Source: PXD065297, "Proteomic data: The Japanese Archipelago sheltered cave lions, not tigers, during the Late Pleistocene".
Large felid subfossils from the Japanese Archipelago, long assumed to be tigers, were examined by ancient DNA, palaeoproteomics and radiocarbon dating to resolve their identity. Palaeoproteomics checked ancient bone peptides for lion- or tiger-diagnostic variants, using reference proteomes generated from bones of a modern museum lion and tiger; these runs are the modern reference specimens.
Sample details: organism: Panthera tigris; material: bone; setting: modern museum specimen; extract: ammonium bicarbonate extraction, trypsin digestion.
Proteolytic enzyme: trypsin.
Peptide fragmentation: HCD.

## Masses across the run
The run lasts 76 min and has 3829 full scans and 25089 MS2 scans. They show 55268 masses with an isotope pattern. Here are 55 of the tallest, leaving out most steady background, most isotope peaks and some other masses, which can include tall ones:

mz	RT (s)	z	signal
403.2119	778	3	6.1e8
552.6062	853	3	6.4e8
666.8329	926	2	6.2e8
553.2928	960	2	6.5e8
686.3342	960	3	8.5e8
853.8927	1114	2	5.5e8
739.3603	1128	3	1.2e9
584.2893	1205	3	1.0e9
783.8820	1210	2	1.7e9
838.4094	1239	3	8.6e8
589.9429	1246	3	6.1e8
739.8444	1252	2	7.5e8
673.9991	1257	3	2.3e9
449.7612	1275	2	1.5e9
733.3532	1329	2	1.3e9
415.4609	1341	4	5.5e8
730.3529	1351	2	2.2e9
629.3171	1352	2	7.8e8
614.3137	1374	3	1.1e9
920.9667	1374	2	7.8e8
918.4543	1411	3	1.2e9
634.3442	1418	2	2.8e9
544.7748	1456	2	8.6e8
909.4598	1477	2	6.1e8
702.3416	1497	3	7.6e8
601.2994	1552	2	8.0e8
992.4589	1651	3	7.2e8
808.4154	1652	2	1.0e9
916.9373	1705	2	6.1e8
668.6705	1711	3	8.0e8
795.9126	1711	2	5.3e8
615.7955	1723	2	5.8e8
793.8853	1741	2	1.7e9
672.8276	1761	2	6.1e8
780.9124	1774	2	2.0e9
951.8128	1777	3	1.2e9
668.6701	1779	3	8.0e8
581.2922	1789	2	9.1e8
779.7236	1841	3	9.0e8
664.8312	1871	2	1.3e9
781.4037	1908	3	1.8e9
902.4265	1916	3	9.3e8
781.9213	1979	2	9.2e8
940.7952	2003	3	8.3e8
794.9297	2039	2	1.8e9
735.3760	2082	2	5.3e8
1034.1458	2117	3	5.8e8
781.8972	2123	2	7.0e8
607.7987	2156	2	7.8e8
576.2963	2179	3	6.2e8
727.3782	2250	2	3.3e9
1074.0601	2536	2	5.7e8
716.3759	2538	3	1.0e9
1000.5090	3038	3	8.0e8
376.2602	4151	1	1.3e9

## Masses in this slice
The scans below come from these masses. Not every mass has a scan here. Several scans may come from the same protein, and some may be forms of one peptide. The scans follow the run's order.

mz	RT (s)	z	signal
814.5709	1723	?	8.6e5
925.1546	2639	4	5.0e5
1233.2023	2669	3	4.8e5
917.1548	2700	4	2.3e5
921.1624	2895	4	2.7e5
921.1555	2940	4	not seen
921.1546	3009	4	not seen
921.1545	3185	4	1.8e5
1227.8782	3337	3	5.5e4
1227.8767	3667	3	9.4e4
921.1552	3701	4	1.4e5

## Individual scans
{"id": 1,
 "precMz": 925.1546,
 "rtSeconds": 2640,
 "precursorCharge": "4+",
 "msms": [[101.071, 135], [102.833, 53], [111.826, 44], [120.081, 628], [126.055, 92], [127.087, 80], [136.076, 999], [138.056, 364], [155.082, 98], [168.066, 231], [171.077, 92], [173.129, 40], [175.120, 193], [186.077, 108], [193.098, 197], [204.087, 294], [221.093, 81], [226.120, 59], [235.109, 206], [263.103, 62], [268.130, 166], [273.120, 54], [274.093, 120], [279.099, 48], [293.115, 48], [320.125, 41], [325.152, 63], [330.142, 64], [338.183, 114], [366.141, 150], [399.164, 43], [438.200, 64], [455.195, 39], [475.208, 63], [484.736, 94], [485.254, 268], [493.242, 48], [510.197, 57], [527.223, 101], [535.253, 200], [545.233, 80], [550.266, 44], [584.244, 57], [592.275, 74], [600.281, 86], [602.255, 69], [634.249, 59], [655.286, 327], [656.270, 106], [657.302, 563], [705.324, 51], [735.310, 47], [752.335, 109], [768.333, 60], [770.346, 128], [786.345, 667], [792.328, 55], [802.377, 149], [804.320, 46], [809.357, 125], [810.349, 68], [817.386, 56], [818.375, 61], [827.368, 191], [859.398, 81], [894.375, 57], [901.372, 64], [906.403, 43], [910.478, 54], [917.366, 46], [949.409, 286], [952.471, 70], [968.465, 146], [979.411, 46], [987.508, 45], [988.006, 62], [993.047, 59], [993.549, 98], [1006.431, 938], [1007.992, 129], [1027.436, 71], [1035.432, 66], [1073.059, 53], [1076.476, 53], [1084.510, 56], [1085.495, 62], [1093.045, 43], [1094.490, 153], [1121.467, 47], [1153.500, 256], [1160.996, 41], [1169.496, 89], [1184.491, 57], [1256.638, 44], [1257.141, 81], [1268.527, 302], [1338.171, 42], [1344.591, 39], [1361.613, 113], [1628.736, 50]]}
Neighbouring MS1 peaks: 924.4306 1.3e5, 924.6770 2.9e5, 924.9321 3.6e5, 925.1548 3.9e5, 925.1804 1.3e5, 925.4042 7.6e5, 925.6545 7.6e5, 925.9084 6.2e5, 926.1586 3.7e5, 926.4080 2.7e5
Labelled peaks:
ion	m/z
y1	175.120
y2	338.183
y3	485.254
y4	600.281
y5	657.302
y6	786.345
y7	949.409
y7^2+	475.208
y8	1006.431
y9	1153.500
y10	1268.527
y19^2+	1035.432
b3	273.120
b4	330.142
b6	545.233
b7	602.255
b9	770.346
b10	827.368
b13	1094.490
b16	1361.613
b19	1628.736
y6-18	768.333
b5-18	399.164
b6-18	527.223
b7-18	584.244
b9-18	752.335
b10-18	809.357
b11-18	906.403
b13-18	1076.476
b16-17	1344.591
GP-28 internal	127.087
GP internal	155.082
P[Oxidation]G internal	171.077
GY-28 internal	193.098
GY internal	221.093
GPA internal	226.120
DF-28 internal	235.109
DF internal	263.103
GPP[Oxidation] internal	268.130
YD internal	279.099
YE internal	293.115
DFG internal	320.125
GPP[Oxidation]G internal	325.152
P[Oxidation]GPP[Oxidation]G internal	438.200
PAGPP[Oxidation]G internal	493.242
PP[Oxidation]GPP[Oxidation]G internal	535.253
imm. Q	101.071
imm. F	120.081
imm. Y	136.076
Assignment: GSQGSQGPAGPP[Oxidation]GPP[Oxidation]GP[Oxidation]PGP[Oxidation]P[Oxidation]GPSGGGYDFGYEGDFYR
Confidence: very weak, 35%
Could also be: GSQGSQGPAGP[Oxidation]PGPP[Oxidation]GPP[Oxidation]GP[Oxidation]P[Oxidation]GPSGGGYDFGYEGDFYR - very weak, 25%; GSQGSQGPAGP[Oxidation]PGPP[Oxidation]GP[Oxidation]P[Oxidation]GPP[Oxidation]GPSGGGYDFGYEGDFYR - very weak, 10%

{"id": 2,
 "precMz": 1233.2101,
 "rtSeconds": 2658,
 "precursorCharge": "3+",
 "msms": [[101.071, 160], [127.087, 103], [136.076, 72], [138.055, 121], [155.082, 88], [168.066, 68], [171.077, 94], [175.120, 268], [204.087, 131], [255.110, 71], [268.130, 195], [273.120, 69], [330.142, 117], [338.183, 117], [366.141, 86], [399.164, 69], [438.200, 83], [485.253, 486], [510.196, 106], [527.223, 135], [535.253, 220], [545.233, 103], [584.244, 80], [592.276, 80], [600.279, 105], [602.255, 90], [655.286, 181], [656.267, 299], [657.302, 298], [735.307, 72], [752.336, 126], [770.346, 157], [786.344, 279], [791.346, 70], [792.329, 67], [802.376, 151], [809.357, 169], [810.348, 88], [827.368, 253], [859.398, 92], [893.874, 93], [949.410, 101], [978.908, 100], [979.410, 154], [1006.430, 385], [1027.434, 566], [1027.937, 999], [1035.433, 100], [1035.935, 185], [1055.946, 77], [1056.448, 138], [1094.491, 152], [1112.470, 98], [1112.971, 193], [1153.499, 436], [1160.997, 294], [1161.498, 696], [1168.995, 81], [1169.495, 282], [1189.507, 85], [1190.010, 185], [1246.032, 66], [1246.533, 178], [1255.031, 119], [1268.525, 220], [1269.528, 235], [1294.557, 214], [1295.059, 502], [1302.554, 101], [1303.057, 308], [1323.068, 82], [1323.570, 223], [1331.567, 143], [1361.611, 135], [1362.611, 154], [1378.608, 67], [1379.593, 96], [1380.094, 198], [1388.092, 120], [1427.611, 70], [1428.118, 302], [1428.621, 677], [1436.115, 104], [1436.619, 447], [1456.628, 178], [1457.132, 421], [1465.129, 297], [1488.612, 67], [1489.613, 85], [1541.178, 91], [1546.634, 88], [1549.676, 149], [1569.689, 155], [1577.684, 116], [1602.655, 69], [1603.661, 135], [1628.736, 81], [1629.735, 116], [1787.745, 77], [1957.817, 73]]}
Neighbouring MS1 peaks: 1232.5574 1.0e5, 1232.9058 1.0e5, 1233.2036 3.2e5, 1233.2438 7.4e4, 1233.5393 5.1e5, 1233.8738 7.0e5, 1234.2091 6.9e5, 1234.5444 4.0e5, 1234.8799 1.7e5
Labelled peaks:
ion	m/z
y1	175.120
y2	338.183
y3	485.253
y4	600.279
y5	657.302
y6	786.344
y7	949.410
y8	1006.430
y9	1153.499
y10	1268.525
y12	1488.612
y14	1602.655
y16^2+	893.874
y18^2+	978.908
y19^2+	1035.433
y21^2+	1112.470
y22^2+	1160.997
y23^2+	1189.507
y24^2+	1246.032
y25^2+	1294.557
y26^2+	1323.068
y27^2+	1379.593
y28^2+	1436.115
b3	273.120
b4	330.142
b6	545.233
b7	602.255
b9	770.346
b10	827.368
b19	1628.736
y28-17^2+	1427.611
b3-18	255.110
b5-18	399.164
b6-18	527.223
b7-18	584.244
b9-18	752.336
b10-18	809.357
b10-17	810.348
P[Oxidation]GP internal	268.130
P[Oxidation]GPP[Oxidation]G internal	438.200
P[Oxidation]GPP[Oxidation]GP internal	535.253
imm. Q	101.071
imm. Y	136.076
y18^2+ isotope	979.410
y19^2+ isotope	1035.935
y21^2+ isotope	1112.971
y22^2+ isotope	1161.498
y23^2+ isotope	1190.010
y24^2+ isotope	1246.533
y10 isotope	1269.528
y25^2+ isotope	1295.059
y26^2+ isotope	1323.570
y27^2+ isotope	1380.094
y12 isotope	1489.613
b19 isotope	1629.735
Assignment: GSQGSQGPAGP[Oxidation]P[Oxidation]GPP[Oxidation]GPPGP[Oxidation]P[Oxidation]GPSGGGYDFGYEGDFYR
Confidence: very weak, 20%
Could also be: GSQGSQGPAGPP[Oxidation]GP[Oxidation]P[Oxidation]GPPGP[Oxidation]P[Oxidation]GPSGGGYDFGYEGDFYR - very weak, 15%

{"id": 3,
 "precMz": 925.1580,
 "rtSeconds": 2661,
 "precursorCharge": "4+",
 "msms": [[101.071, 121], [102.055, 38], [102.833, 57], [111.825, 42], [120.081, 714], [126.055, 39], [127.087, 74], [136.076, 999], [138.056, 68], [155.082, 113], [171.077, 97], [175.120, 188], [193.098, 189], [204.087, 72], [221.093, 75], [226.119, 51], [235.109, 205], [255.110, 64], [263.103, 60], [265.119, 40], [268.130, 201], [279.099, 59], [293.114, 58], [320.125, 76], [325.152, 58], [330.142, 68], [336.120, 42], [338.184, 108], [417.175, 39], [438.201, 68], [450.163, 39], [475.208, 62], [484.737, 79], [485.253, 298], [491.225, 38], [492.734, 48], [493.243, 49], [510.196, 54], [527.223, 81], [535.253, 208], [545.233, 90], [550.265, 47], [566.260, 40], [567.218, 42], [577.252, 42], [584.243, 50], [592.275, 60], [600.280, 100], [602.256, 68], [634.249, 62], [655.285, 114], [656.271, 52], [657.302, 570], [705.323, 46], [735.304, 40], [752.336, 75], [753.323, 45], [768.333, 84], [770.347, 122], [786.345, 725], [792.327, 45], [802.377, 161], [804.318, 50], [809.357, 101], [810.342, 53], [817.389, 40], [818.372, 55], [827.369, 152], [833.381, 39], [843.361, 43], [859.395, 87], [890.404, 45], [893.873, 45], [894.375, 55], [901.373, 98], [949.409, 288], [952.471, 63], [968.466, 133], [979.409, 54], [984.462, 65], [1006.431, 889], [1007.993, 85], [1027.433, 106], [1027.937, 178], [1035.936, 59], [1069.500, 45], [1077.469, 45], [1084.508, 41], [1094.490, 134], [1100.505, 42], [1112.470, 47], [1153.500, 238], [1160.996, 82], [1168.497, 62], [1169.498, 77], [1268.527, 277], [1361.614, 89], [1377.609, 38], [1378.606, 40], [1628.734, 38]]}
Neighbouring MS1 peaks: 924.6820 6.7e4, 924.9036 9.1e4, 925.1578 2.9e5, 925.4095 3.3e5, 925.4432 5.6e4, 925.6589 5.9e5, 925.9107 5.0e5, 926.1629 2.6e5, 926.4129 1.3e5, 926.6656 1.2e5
Labelled peaks:
ion	m/z
y1	175.120
y2	338.184
y3	485.253
y4	600.280
y5	657.302
y6	786.345
y7	949.409
y7^2+	475.208
y8	1006.431
y9	1153.500
y9^2+	577.252
y10	1268.527
y16^2+	893.873
y21^2+	1112.470
y22^2+	1160.996
b4	330.142
b5	417.175
b6	545.233
b7	602.256
b9	770.347
b10	827.369
b13	1094.490
b16	1377.609
b19	1628.734
y6-18	768.333
b3-18	255.110
b6-18	527.223
b7-18	584.243
b9-18	752.336
b9-17	753.323
b10-18	809.357
b10-17	810.342
b13-17	1077.469
GP-28 internal	127.087
GP internal	155.082
GP[Oxidation] internal	171.077
GY-28 internal	193.098
GY internal	221.093
GPA internal	226.119
DF-28 internal	235.109
DF internal	263.103
YE-28 internal	265.119
GP[Oxidation]P internal	268.130
YD internal	279.099
YE internal	293.114
DFG internal	320.125
GP[Oxidation]PG internal	325.152
GYD internal	336.120
PGP[Oxidation]P[Oxidation]G internal	438.201
PAGP[Oxidation]PG internal	493.243
PGP[Oxidation]P[Oxidation]GP internal	535.253
imm. Q	101.071
imm. E	102.055
imm. F	120.081
imm. Y	136.076
y16^2+ isotope	894.375
b16 isotope	1378.606
Assignment: GSQGSQGPAGP[Oxidation]PGP[Oxidation]P[Oxidation]GPPGP[Oxidation]P[Oxidation]GPSGGGYDFGYEGDFYR
Confidence: very weak, 30%
Could also be: GSQGSQGPAGP[Oxidation]PGPP[Oxidation]GPP[Oxidation]GP[Oxidation]P[Oxidation]GPSGGGYDFGYEGDFYR - very weak, 25%; GSQGSQGPAGP[Oxidation]PGPP[Oxidation]GP[Oxidation]PGP[Oxidation]P[Oxidation]GPSGGGYDFGYEGDFYR - very weak, 15%; GSQGSQGPAGP[Oxidation]P[Oxidation]GPP[Oxidation]GPPGP[Oxidation]P[Oxidation]GPSGGGYDFGYEGDFYR - very weak, 5%

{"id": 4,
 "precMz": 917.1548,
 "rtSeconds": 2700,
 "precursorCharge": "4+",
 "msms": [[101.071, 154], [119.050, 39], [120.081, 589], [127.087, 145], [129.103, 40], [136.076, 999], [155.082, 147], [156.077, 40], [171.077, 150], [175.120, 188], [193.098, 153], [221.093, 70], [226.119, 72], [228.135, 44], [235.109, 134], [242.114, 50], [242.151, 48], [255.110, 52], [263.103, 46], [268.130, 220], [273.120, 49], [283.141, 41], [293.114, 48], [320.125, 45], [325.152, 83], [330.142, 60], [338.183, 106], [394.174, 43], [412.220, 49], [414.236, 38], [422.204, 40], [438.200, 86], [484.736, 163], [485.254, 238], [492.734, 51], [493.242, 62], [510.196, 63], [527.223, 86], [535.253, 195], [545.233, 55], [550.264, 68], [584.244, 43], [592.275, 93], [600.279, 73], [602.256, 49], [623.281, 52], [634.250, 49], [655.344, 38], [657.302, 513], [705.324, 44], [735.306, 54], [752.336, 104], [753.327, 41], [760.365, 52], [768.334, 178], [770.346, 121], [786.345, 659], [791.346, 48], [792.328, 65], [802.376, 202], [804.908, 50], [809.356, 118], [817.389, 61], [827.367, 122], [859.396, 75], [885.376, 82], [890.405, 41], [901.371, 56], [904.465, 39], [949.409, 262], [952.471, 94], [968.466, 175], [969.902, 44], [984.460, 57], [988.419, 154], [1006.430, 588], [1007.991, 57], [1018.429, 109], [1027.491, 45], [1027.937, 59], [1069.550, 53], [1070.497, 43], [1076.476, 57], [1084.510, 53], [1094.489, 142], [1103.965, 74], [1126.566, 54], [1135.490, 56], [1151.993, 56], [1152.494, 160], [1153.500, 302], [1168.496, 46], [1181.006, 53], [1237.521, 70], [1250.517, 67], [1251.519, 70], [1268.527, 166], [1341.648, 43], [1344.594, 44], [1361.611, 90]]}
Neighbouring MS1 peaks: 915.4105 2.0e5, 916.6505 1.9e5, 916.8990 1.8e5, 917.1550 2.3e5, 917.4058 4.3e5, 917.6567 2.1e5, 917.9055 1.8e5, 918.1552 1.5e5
Labelled peaks:
ion	m/z
y1	175.120
y2	338.183
y3	485.254
y4	600.279
y5	657.302
y6	786.345
y7	949.409
y8	1006.430
y9	1153.500
y10	1268.527
b3	273.120
b4	330.142
b6	545.233
b7	602.256
b9	770.346
b10	827.367
b13	1094.489
b16	1361.611
y6-18	768.334
y8-18	988.419
y9-18	1135.490
y10-18	1250.517
b3-18	255.110
b6-18	527.223
b7-18	584.244
b9-18	752.336
b10-18	809.356
b13-18	1076.476
b16-17	1344.594
GP-28 internal	127.087
GP internal	155.082
P[Oxidation]G internal	171.077
GY-28 internal	193.098
GY internal	221.093
GPA internal	226.119
DF-28 internal	235.109
GPS internal	242.114
DF internal	263.103
GPP[Oxidation] internal	268.130
QGP internal	283.141
YE internal	293.114
DFG internal	320.125
GPP[Oxidation]G internal	325.152
P[Oxidation]GPPG internal	422.204
P[Oxidation]GPP[Oxidation]G internal	438.200
PAGPP[Oxidation]G internal	493.242
PP[Oxidation]GPP[Oxidation]G internal	535.253
imm. Q	101.071
imm. F	120.081
imm. Y	136.076
y10-18 isotope	1251.519
Assignment: GSQGSQGPAGPP[Oxidation]GPP[Oxidation]GPP[Oxidation]GPPGPSGGGYDFGYEGDFYR
Confidence: very weak, 15%
Could also be: GSQGSQGPAGPP[Oxidation]GPP[Oxidation]GPPGPP[Oxidation]GPSGGGYDFGYEGDFYR - very weak, 15%

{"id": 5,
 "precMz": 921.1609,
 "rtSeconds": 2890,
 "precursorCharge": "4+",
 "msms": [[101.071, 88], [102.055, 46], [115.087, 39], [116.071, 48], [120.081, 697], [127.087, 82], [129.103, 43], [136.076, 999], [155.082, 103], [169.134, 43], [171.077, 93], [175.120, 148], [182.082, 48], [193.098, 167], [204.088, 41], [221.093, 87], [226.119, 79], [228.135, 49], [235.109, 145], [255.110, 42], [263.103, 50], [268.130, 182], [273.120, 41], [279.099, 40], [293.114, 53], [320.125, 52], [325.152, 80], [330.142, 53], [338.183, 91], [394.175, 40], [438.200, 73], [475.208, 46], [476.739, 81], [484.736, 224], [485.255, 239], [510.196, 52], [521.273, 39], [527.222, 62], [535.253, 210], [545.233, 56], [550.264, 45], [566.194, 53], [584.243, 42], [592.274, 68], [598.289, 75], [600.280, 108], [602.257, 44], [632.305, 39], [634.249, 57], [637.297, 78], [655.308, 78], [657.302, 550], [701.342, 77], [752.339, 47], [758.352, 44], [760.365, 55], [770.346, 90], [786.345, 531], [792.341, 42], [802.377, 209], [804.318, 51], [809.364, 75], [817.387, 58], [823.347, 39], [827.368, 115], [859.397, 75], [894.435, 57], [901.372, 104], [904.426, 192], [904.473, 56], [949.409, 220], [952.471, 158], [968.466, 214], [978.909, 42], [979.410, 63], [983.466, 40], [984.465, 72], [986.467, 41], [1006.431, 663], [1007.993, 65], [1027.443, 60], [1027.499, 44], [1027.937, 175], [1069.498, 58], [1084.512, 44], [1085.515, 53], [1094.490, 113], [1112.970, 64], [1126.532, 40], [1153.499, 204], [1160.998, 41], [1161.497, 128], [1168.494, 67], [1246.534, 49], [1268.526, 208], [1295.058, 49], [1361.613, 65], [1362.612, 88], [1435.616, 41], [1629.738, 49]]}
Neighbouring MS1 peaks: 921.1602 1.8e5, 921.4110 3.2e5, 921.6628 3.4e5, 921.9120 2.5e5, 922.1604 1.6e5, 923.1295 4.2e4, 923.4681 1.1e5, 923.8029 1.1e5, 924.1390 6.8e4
Labelled peaks:
ion	m/z
y1	175.120
y2	338.183
y3	485.255
y4	600.280
y5	657.302
y6	786.345
y7	949.409
y7^2+	475.208
y8	1006.431
y9	1153.499
y10	1268.526
y18^2+	978.909
y19^2+	1027.443
y22^2+	1160.998
b3	273.120
b4	330.142
b6	545.233
b7	602.257
b9	770.346
b10	827.368
b13	1094.490
b16	1361.613
b3-18	255.110
b6-18	527.222
b7-18	584.243
b9-18	752.339
b10-18	809.364
GP-28 internal	127.087
GP internal	155.082
P[Oxidation]G internal	171.077
GY-28 internal	193.098
GY internal	221.093
GPA internal	226.119
DF-28 internal	235.109
DF internal	263.103
GPP[Oxidation] internal	268.130
YD internal	279.099
YE internal	293.114
DFG internal	320.125
GPP[Oxidation]G internal	325.152
P[Oxidation]GP[Oxidation]PG internal	438.200
PP[Oxidation]GP[Oxidation]PG internal	535.253
imm. Q	101.071
imm. E	102.055
imm. F	120.081
imm. Y	136.076
y18^2+ isotope	979.410
b16 isotope	1362.612
Assignment: GSQGSQGPAGPP[Oxidation]GP[Oxidation]PGPP[Oxidation]GPP[Oxidation]GPSGGGYDFGYEGDFYR
Confidence: very weak, 15%
Could also be: GSQGSQGPAGP[Oxidation]PGPP[Oxidation]GPP[Oxidation]GPP[Oxidation]GPSGGGYDFGYEGDFYR - very weak, 15%

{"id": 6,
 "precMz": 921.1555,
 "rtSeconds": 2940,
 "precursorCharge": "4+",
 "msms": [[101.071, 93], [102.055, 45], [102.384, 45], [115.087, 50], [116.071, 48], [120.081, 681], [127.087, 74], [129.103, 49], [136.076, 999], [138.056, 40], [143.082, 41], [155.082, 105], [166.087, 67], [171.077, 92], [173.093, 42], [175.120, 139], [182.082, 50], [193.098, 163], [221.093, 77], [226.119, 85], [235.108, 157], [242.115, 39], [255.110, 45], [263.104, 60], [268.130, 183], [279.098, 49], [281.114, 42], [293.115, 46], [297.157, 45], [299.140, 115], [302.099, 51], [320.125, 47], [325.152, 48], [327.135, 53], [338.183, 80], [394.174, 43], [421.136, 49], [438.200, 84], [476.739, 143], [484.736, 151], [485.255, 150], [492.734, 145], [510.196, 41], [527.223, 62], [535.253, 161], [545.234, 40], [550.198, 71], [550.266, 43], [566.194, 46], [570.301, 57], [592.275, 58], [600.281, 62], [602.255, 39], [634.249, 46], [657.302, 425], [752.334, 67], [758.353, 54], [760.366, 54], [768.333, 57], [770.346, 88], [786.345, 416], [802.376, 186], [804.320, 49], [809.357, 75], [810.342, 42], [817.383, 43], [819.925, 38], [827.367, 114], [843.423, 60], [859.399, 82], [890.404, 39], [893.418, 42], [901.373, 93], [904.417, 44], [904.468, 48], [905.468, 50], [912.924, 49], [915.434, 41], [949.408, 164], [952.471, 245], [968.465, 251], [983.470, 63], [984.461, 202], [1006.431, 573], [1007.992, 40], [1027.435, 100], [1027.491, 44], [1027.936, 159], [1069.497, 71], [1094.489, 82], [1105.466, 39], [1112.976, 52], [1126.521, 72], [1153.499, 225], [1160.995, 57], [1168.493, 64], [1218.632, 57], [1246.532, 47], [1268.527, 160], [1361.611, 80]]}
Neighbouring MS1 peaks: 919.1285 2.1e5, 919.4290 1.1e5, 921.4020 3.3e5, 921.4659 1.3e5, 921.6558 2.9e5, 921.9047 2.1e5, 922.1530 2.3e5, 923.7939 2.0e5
Labelled peaks:
ion	m/z
y1	175.120
y2	338.183
y3	485.255
y4	600.281
y5	657.302
y6	786.345
y7	949.408
y8	1006.431
y9	1153.499
y10	1268.527
y19^2+	1027.435
y22^2+	1160.995
b6	545.234
b7	602.255
b9	770.346
b10	827.367
b13	1094.489
b16	1361.611
y6-18	768.333
b3-18	255.110
b6-18	527.223
b9-18	752.334
b10-18	809.357
b10-17	810.342
GP-28 internal	127.087
P[Oxidation]G-28 internal	143.082
GP internal	155.082
P[Oxidation]G internal	171.077
GY-28 internal	193.098
GY internal	221.093
GPA internal	226.119
DF-28 internal	235.108
GPS internal	242.115
DF internal	263.104
GPP[Oxidation] internal	268.130
YD internal	279.098
YE internal	293.115
EGD internal	302.099
DFG internal	320.125
GPP[Oxidation]G internal	325.152
P[Oxidation]GPP[Oxidation]G internal	438.200
PP[Oxidation]GPP[Oxidation]G internal	535.253
imm. Q	101.071
imm. E	102.055
imm. F	120.081
imm. Y	136.076
y19^2+ isotope	1027.936
Assignment: GSQGSQGPAGPP[Oxidation]GPP[Oxidation]GP[Oxidation]PGP[Oxidation]PGPSGGGYDFGYEGDFYR
Confidence: very weak, 25%

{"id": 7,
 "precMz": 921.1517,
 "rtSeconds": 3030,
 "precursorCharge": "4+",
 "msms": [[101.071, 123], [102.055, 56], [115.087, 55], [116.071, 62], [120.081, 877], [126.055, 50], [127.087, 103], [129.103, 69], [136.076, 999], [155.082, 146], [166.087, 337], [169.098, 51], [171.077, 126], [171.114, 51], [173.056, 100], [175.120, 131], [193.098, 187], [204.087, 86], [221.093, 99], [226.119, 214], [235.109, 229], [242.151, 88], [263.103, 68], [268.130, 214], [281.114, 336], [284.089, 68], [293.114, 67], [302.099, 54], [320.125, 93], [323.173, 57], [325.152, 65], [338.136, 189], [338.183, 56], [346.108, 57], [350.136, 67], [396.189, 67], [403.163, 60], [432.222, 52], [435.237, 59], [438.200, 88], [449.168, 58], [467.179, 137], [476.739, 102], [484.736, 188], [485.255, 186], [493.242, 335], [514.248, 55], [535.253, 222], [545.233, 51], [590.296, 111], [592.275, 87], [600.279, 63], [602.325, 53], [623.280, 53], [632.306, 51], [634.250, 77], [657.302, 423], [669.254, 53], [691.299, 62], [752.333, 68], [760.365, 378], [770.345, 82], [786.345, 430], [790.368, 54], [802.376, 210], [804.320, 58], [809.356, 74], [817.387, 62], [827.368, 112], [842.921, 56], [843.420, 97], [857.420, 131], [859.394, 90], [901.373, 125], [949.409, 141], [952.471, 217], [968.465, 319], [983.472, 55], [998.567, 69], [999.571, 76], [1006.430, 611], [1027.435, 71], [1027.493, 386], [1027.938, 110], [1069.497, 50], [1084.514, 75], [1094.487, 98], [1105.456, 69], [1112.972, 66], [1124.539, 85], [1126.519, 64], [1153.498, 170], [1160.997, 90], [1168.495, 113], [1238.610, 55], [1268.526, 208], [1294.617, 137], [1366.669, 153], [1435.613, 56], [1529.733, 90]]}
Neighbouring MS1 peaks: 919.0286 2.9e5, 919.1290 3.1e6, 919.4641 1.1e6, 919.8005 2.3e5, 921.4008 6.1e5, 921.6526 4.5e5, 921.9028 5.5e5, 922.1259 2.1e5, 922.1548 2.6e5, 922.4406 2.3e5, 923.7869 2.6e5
Labelled peaks:
ion	m/z
y1	175.120
y2	338.183
y3	485.255
y4	600.279
y5	657.302
y6	786.345
y7	949.409
y8	1006.430
y9	1153.498
y10	1268.526
y19^2+	1027.435
y22^2+	1160.997
b6	545.233
b9	770.345
b10	827.368
b13	1094.487
b9-18	752.333
b10-18	809.356
GPA internal	226.119
GPP[Oxidation] internal	268.130
EGD-18 internal	284.089
EGD internal	302.099
DFG internal	320.125
PAGP internal	323.173
GPP[Oxidation]G internal	325.152
GYE internal	350.136
P[Oxidation]GP[Oxidation]PG internal	438.200
EGDF internal	449.168
PAGPP[Oxidation]G internal	493.242
PP[Oxidation]GP[Oxidation]PG internal	535.253
imm. Q	101.071
imm. E	102.055
imm. F	120.081
imm. Y	136.076
y19^2+ isotope	1027.938
Assignment: GSQGSQGPAGPP[Oxidation]GP[Oxidation]PGP[Oxidation]PGPP[Oxidation]GPSGGGYDFGYEGDFYR
Confidence: very weak, 10%
Could also be: GSQGSQGPAGP[Oxidation]PGP[Oxidation]PGPP[Oxidation]GPP[Oxidation]GPSGGGYDFGYEGDFYR - very weak, 10%; GSQGSQGPAGP[Oxidation]PGPP[Oxidation]GP[Oxidation]PGPP[Oxidation]GPSGGGYDFGYEGDFYR - very weak, 10%

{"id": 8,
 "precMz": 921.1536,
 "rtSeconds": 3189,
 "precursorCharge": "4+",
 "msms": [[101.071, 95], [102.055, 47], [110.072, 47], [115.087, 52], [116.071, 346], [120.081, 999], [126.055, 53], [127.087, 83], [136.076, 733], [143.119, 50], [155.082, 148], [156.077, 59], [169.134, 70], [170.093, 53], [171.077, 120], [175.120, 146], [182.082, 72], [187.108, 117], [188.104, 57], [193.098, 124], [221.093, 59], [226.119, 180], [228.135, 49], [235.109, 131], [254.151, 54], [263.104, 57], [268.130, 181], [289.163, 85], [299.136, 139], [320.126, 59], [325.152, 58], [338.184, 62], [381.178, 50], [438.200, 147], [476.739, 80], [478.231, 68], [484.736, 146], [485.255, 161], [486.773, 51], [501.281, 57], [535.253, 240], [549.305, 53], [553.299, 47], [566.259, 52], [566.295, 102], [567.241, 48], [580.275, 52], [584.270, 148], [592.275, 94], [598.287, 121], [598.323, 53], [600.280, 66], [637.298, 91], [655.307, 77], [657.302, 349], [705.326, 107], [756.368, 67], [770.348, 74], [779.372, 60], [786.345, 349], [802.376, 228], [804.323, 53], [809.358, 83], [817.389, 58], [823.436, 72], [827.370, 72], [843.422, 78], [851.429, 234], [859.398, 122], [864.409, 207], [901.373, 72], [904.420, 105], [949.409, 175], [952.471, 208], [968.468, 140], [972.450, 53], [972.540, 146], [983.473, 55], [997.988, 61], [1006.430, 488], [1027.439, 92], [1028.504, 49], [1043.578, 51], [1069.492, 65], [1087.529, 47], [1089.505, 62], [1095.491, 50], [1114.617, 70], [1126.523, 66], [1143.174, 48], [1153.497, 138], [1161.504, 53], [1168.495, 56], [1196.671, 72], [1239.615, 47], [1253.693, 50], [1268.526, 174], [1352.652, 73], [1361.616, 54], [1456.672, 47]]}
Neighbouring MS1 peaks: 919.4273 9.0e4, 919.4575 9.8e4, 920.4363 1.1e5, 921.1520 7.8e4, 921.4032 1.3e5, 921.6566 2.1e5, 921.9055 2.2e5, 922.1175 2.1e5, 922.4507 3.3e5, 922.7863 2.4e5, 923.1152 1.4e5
Labelled peaks:
ion	m/z
y1	175.120
y2	338.184
y3	485.255
y4	600.280
y5	657.302
y6	786.345
y7	949.409
y8	1006.430
y9	1153.497
y10	1268.526
y19^2+	1027.439
b9	770.348
b10	827.370
b16	1361.616
b10-18	809.358
GPA internal	226.119
P[Oxidation]GP internal	268.130
GPSG internal	299.136
DFG internal	320.126
GP[Oxidation]PG internal	325.152
P[Oxidation]P[Oxidation]GP internal	381.178
P[Oxidation]P[Oxidation]GPP internal	478.231
P[Oxidation]P[Oxidation]GPPG internal	535.253
imm. Q	101.071
imm. E	102.055
imm. F	120.081
imm. Y	136.076
Assignment: GSQGSQGPAGP[Oxidation]P[Oxidation]GPPGP[Oxidation]PGPP[Oxidation]GPSGGGYDFGYEGDFYR
Confidence: very weak, 10%
Could also be: GSQGSQGPAGPP[Oxidation]GPP[Oxidation]GP[Oxidation]PGP[Oxidation]PGPSGGGYDFGYEGDFYR - very weak, 10%; GSQGSQGPAGP[Oxidation]P[Oxidation]GPPGPP[Oxidation]GP[Oxidation]PGPSGGGYDFGYEGDFYR - very weak, 10%

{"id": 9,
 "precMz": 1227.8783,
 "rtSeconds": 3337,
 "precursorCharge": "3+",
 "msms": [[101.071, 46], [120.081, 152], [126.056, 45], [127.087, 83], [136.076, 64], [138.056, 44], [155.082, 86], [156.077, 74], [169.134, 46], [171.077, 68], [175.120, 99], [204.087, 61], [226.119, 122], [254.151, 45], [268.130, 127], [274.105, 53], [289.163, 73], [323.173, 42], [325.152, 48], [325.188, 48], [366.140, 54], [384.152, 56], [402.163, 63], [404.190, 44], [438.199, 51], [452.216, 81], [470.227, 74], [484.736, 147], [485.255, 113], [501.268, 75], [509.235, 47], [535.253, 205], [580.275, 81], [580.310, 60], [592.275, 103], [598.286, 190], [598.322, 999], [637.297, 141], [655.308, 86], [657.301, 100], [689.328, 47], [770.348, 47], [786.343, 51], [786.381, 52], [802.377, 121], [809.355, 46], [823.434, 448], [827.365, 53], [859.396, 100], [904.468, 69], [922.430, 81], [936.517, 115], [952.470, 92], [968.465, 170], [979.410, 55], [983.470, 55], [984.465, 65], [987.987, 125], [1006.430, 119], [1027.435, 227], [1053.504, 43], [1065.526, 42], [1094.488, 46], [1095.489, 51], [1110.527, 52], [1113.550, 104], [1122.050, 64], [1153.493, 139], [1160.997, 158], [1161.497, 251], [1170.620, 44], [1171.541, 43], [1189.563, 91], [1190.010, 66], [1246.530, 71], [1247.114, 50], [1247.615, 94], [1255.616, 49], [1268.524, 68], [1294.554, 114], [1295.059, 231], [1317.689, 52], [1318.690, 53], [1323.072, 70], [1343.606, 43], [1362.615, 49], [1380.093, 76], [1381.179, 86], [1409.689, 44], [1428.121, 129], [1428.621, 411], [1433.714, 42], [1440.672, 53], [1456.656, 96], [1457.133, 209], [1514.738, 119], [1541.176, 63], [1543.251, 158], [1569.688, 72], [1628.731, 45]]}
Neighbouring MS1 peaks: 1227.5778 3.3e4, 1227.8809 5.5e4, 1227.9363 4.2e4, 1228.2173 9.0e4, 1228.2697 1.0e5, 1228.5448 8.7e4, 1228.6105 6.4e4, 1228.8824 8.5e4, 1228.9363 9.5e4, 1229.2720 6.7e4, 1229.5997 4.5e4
Labelled peaks:
ion	m/z
y1	175.120
y3	485.255
y5	657.301
y6	786.343
y8	1006.430
y9	1153.493
y10	1268.524
y19^2+	1027.435
y22^2+	1160.997
y25^2+	1294.554
y26^2+	1323.072
y28^2+	1428.121
b9	770.348
b10	827.365
b13	1094.488
b19	1628.731
b10-18	809.355
b16-18	1343.606
imm. Q	101.071
imm. F	120.081
imm. Y	136.076
b13 isotope	1095.489
y22^2+ isotope	1161.497
y25^2+ isotope	1295.059
y28^2+ isotope	1428.621
Assignment: GSQGSQGPAGPP[Oxidation]GP[Oxidation]PGPP[Oxidation]GPP[Oxidation]GPSGGGYDFGYEGDFYR
Confidence: very weak, 20%
Could also be: GSQGSQGPAGP[Oxidation]PGPP[Oxidation]GPP[Oxidation]GPP[Oxidation]GPSGGGYDFGYEGDFYR - very weak, 20%

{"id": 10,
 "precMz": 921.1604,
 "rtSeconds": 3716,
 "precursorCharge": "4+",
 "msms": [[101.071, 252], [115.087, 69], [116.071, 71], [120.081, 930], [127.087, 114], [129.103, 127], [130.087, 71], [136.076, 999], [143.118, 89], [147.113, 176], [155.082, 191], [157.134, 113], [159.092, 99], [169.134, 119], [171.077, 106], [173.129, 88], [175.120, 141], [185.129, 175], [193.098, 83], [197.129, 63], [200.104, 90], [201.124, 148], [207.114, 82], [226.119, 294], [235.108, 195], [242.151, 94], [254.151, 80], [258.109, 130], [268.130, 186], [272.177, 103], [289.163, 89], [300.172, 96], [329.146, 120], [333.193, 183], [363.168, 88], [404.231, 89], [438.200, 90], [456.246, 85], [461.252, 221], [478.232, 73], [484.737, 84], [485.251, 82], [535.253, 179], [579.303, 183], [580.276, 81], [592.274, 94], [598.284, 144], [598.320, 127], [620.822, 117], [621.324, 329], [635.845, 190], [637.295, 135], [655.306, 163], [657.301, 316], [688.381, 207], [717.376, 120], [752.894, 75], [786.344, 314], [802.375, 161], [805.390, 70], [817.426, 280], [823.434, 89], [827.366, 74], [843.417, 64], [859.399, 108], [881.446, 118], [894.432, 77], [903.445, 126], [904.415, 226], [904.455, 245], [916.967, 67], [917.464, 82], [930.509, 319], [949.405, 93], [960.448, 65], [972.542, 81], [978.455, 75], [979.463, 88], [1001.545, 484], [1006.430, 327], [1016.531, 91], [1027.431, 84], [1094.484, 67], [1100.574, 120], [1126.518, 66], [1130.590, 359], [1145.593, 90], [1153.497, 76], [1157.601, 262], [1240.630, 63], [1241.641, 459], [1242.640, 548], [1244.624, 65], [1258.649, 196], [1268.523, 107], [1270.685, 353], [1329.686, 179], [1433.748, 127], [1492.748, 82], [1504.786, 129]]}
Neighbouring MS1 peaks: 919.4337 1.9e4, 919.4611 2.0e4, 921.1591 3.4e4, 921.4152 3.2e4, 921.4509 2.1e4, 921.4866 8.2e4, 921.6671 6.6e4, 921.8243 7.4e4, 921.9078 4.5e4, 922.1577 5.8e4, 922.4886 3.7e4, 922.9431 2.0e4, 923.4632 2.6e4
Labelled peaks:
ion	m/z
y1	175.120
y3	485.251
y5	657.301
y6	786.344
y7	949.405
y8	1006.430
y9	1153.497
y10	1268.523
y19^2+	1027.431
b10	827.366
b13	1094.484
GPA internal	226.119
GPP[Oxidation] internal	268.130
P[Oxidation]P[Oxidation]GPP internal	478.232
P[Oxidation]P[Oxidation]GPPG internal	535.253
imm. Q	101.071
imm. F	120.081
imm. Y	136.076
Assignment: GSQGSQGPAGPP[Oxidation]GP[Oxidation]P[Oxidation]GPPGP[Oxidation]PGPSGGGYDFGYEGDFYR
Confidence: very weak, 10%
Could also be: GSQGSQGPAGP[Oxidation]PGP[Oxidation]P[Oxidation]GPPGPP[Oxidation]GPSGGGYDFGYEGDFYR - very weak, 10%; GSQGSQGPAGP[Oxidation]PGPP[Oxidation]GPP[Oxidation]GP[Oxidation]PGPSGGGYDFGYEGDFYR - very weak, 10%

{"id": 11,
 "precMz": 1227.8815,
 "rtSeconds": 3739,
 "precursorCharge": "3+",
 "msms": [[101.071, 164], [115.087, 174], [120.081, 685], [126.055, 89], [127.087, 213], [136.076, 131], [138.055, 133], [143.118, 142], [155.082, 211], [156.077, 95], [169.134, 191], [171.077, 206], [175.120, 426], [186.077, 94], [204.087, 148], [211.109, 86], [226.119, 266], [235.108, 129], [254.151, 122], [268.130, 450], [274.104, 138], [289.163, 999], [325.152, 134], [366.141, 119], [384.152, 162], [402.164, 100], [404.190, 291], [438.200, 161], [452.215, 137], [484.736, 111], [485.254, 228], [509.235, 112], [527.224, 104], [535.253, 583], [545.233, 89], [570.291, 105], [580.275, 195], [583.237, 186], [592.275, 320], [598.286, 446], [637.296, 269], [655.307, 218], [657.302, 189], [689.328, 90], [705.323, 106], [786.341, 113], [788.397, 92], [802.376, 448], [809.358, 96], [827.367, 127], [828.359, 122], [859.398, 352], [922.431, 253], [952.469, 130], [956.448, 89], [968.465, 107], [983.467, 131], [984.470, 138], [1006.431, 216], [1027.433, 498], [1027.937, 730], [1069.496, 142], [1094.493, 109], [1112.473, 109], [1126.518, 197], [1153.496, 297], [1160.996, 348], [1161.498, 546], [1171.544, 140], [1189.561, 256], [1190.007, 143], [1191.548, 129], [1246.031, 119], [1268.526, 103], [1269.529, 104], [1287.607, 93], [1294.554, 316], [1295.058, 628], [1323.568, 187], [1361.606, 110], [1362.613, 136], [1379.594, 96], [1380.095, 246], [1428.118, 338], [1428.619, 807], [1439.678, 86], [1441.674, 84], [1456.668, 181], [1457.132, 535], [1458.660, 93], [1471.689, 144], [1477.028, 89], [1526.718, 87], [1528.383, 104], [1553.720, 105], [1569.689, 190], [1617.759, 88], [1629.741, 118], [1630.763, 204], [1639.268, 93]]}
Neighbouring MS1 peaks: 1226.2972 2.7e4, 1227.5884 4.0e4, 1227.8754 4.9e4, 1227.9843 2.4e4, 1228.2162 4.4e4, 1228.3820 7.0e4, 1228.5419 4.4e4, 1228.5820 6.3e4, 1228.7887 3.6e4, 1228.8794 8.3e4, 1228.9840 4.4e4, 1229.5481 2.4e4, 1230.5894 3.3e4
Labelled peaks:
ion	m/z
y1	175.120
y3	485.254
y5	657.302
y6	786.341
y8	1006.431
y9	1153.496
y10	1268.526
y19^2+	1027.433
y21^2+	1112.473
y22^2+	1160.996
y24^2+	1246.031
y25^2+	1294.554
y27^2+	1379.594
y28^2+	1428.118
b6	545.233
b10	827.367
b13	1094.493
b14	1191.548
b16	1361.606
b17	1458.660
b6-18	527.224
b10-18	809.358
GPA internal	226.119
GPP[Oxidation] internal	268.130
GPP[Oxidation]G internal	325.152
P[Oxidation]GPP[Oxidation]G internal	438.200
PP[Oxidation]GPS internal	452.215
PP[Oxidation]GPSG internal	509.235
PP[Oxidation]GPP[Oxidation]G internal	535.253
imm. Q	101.071
imm. F	120.081
imm. Y	136.076
y19^2+ isotope	1027.937
y22^2+ isotope	1161.498
y10 isotope	1269.529
y25^2+ isotope	1295.058
b16 isotope	1362.613
y27^2+ isotope	1380.095
y28^2+ isotope	1428.619
Assignment: GSQGSQGPAGPP[Oxidation]GPP[Oxidation]GPP[Oxidation]GPP[Oxidation]GPSGGGYDFGYEGDFYR
Confidence: very weak, 35%

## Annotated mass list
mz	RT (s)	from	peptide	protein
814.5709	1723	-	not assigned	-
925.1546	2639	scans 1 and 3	GSQGSQGPAGPP[Oxidation]GPP[Oxidation]GP[Oxidation]PGP[Oxidation]P[Oxidation]GPSGGGYDFGYEGDFYR (only a guess)	COL1A2, if the peptide is right
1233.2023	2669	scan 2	GSQGSQGPAGP[Oxidation]P[Oxidation]GPP[Oxidation]GPPGP[Oxidation]P[Oxidation]GPSGGGYDFGYEGDFYR (only a guess)	COL1A2, if the peptide is right
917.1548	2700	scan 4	GSQGSQGPAGPP[Oxidation]GPP[Oxidation]GPP[Oxidation]GPPGPSGGGYDFGYEGDFYR (only a guess)	COL1A2, if the peptide is right
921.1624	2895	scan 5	GSQGSQGPAGPP[Oxidation]GP[Oxidation]PGPP[Oxidation]GPP[Oxidation]GPSGGGYDFGYEGDFYR (only a guess)	COL1A2, if the peptide is right
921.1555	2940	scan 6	GSQGSQGPAGPP[Oxidation]GPP[Oxidation]GP[Oxidation]PGP[Oxidation]PGPSGGGYDFGYEGDFYR (only a guess)	COL1A2, if the peptide is right
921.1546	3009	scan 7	GSQGSQGPAGPP[Oxidation]GP[Oxidation]PGP[Oxidation]PGPP[Oxidation]GPSGGGYDFGYEGDFYR (only a guess)	COL1A2, if the peptide is right
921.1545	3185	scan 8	GSQGSQGPAGP[Oxidation]P[Oxidation]GPPGP[Oxidation]PGPP[Oxidation]GPSGGGYDFGYEGDFYR (only a guess)	COL1A2, if the peptide is right
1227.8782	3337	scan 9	GSQGSQGPAGPP[Oxidation]GP[Oxidation]PGPP[Oxidation]GPP[Oxidation]GPSGGGYDFGYEGDFYR (only a guess)	COL1A2, if the peptide is right
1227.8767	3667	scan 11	GSQGSQGPAGPP[Oxidation]GPP[Oxidation]GPP[Oxidation]GPP[Oxidation]GPSGGGYDFGYEGDFYR (only a guess)	COL1A2, if the peptide is right
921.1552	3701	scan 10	GSQGSQGPAGPP[Oxidation]GP[Oxidation]P[Oxidation]GPPGP[Oxidation]PGPSGGGYDFGYEGDFYR (only a guess)	COL1A2, if the peptide is right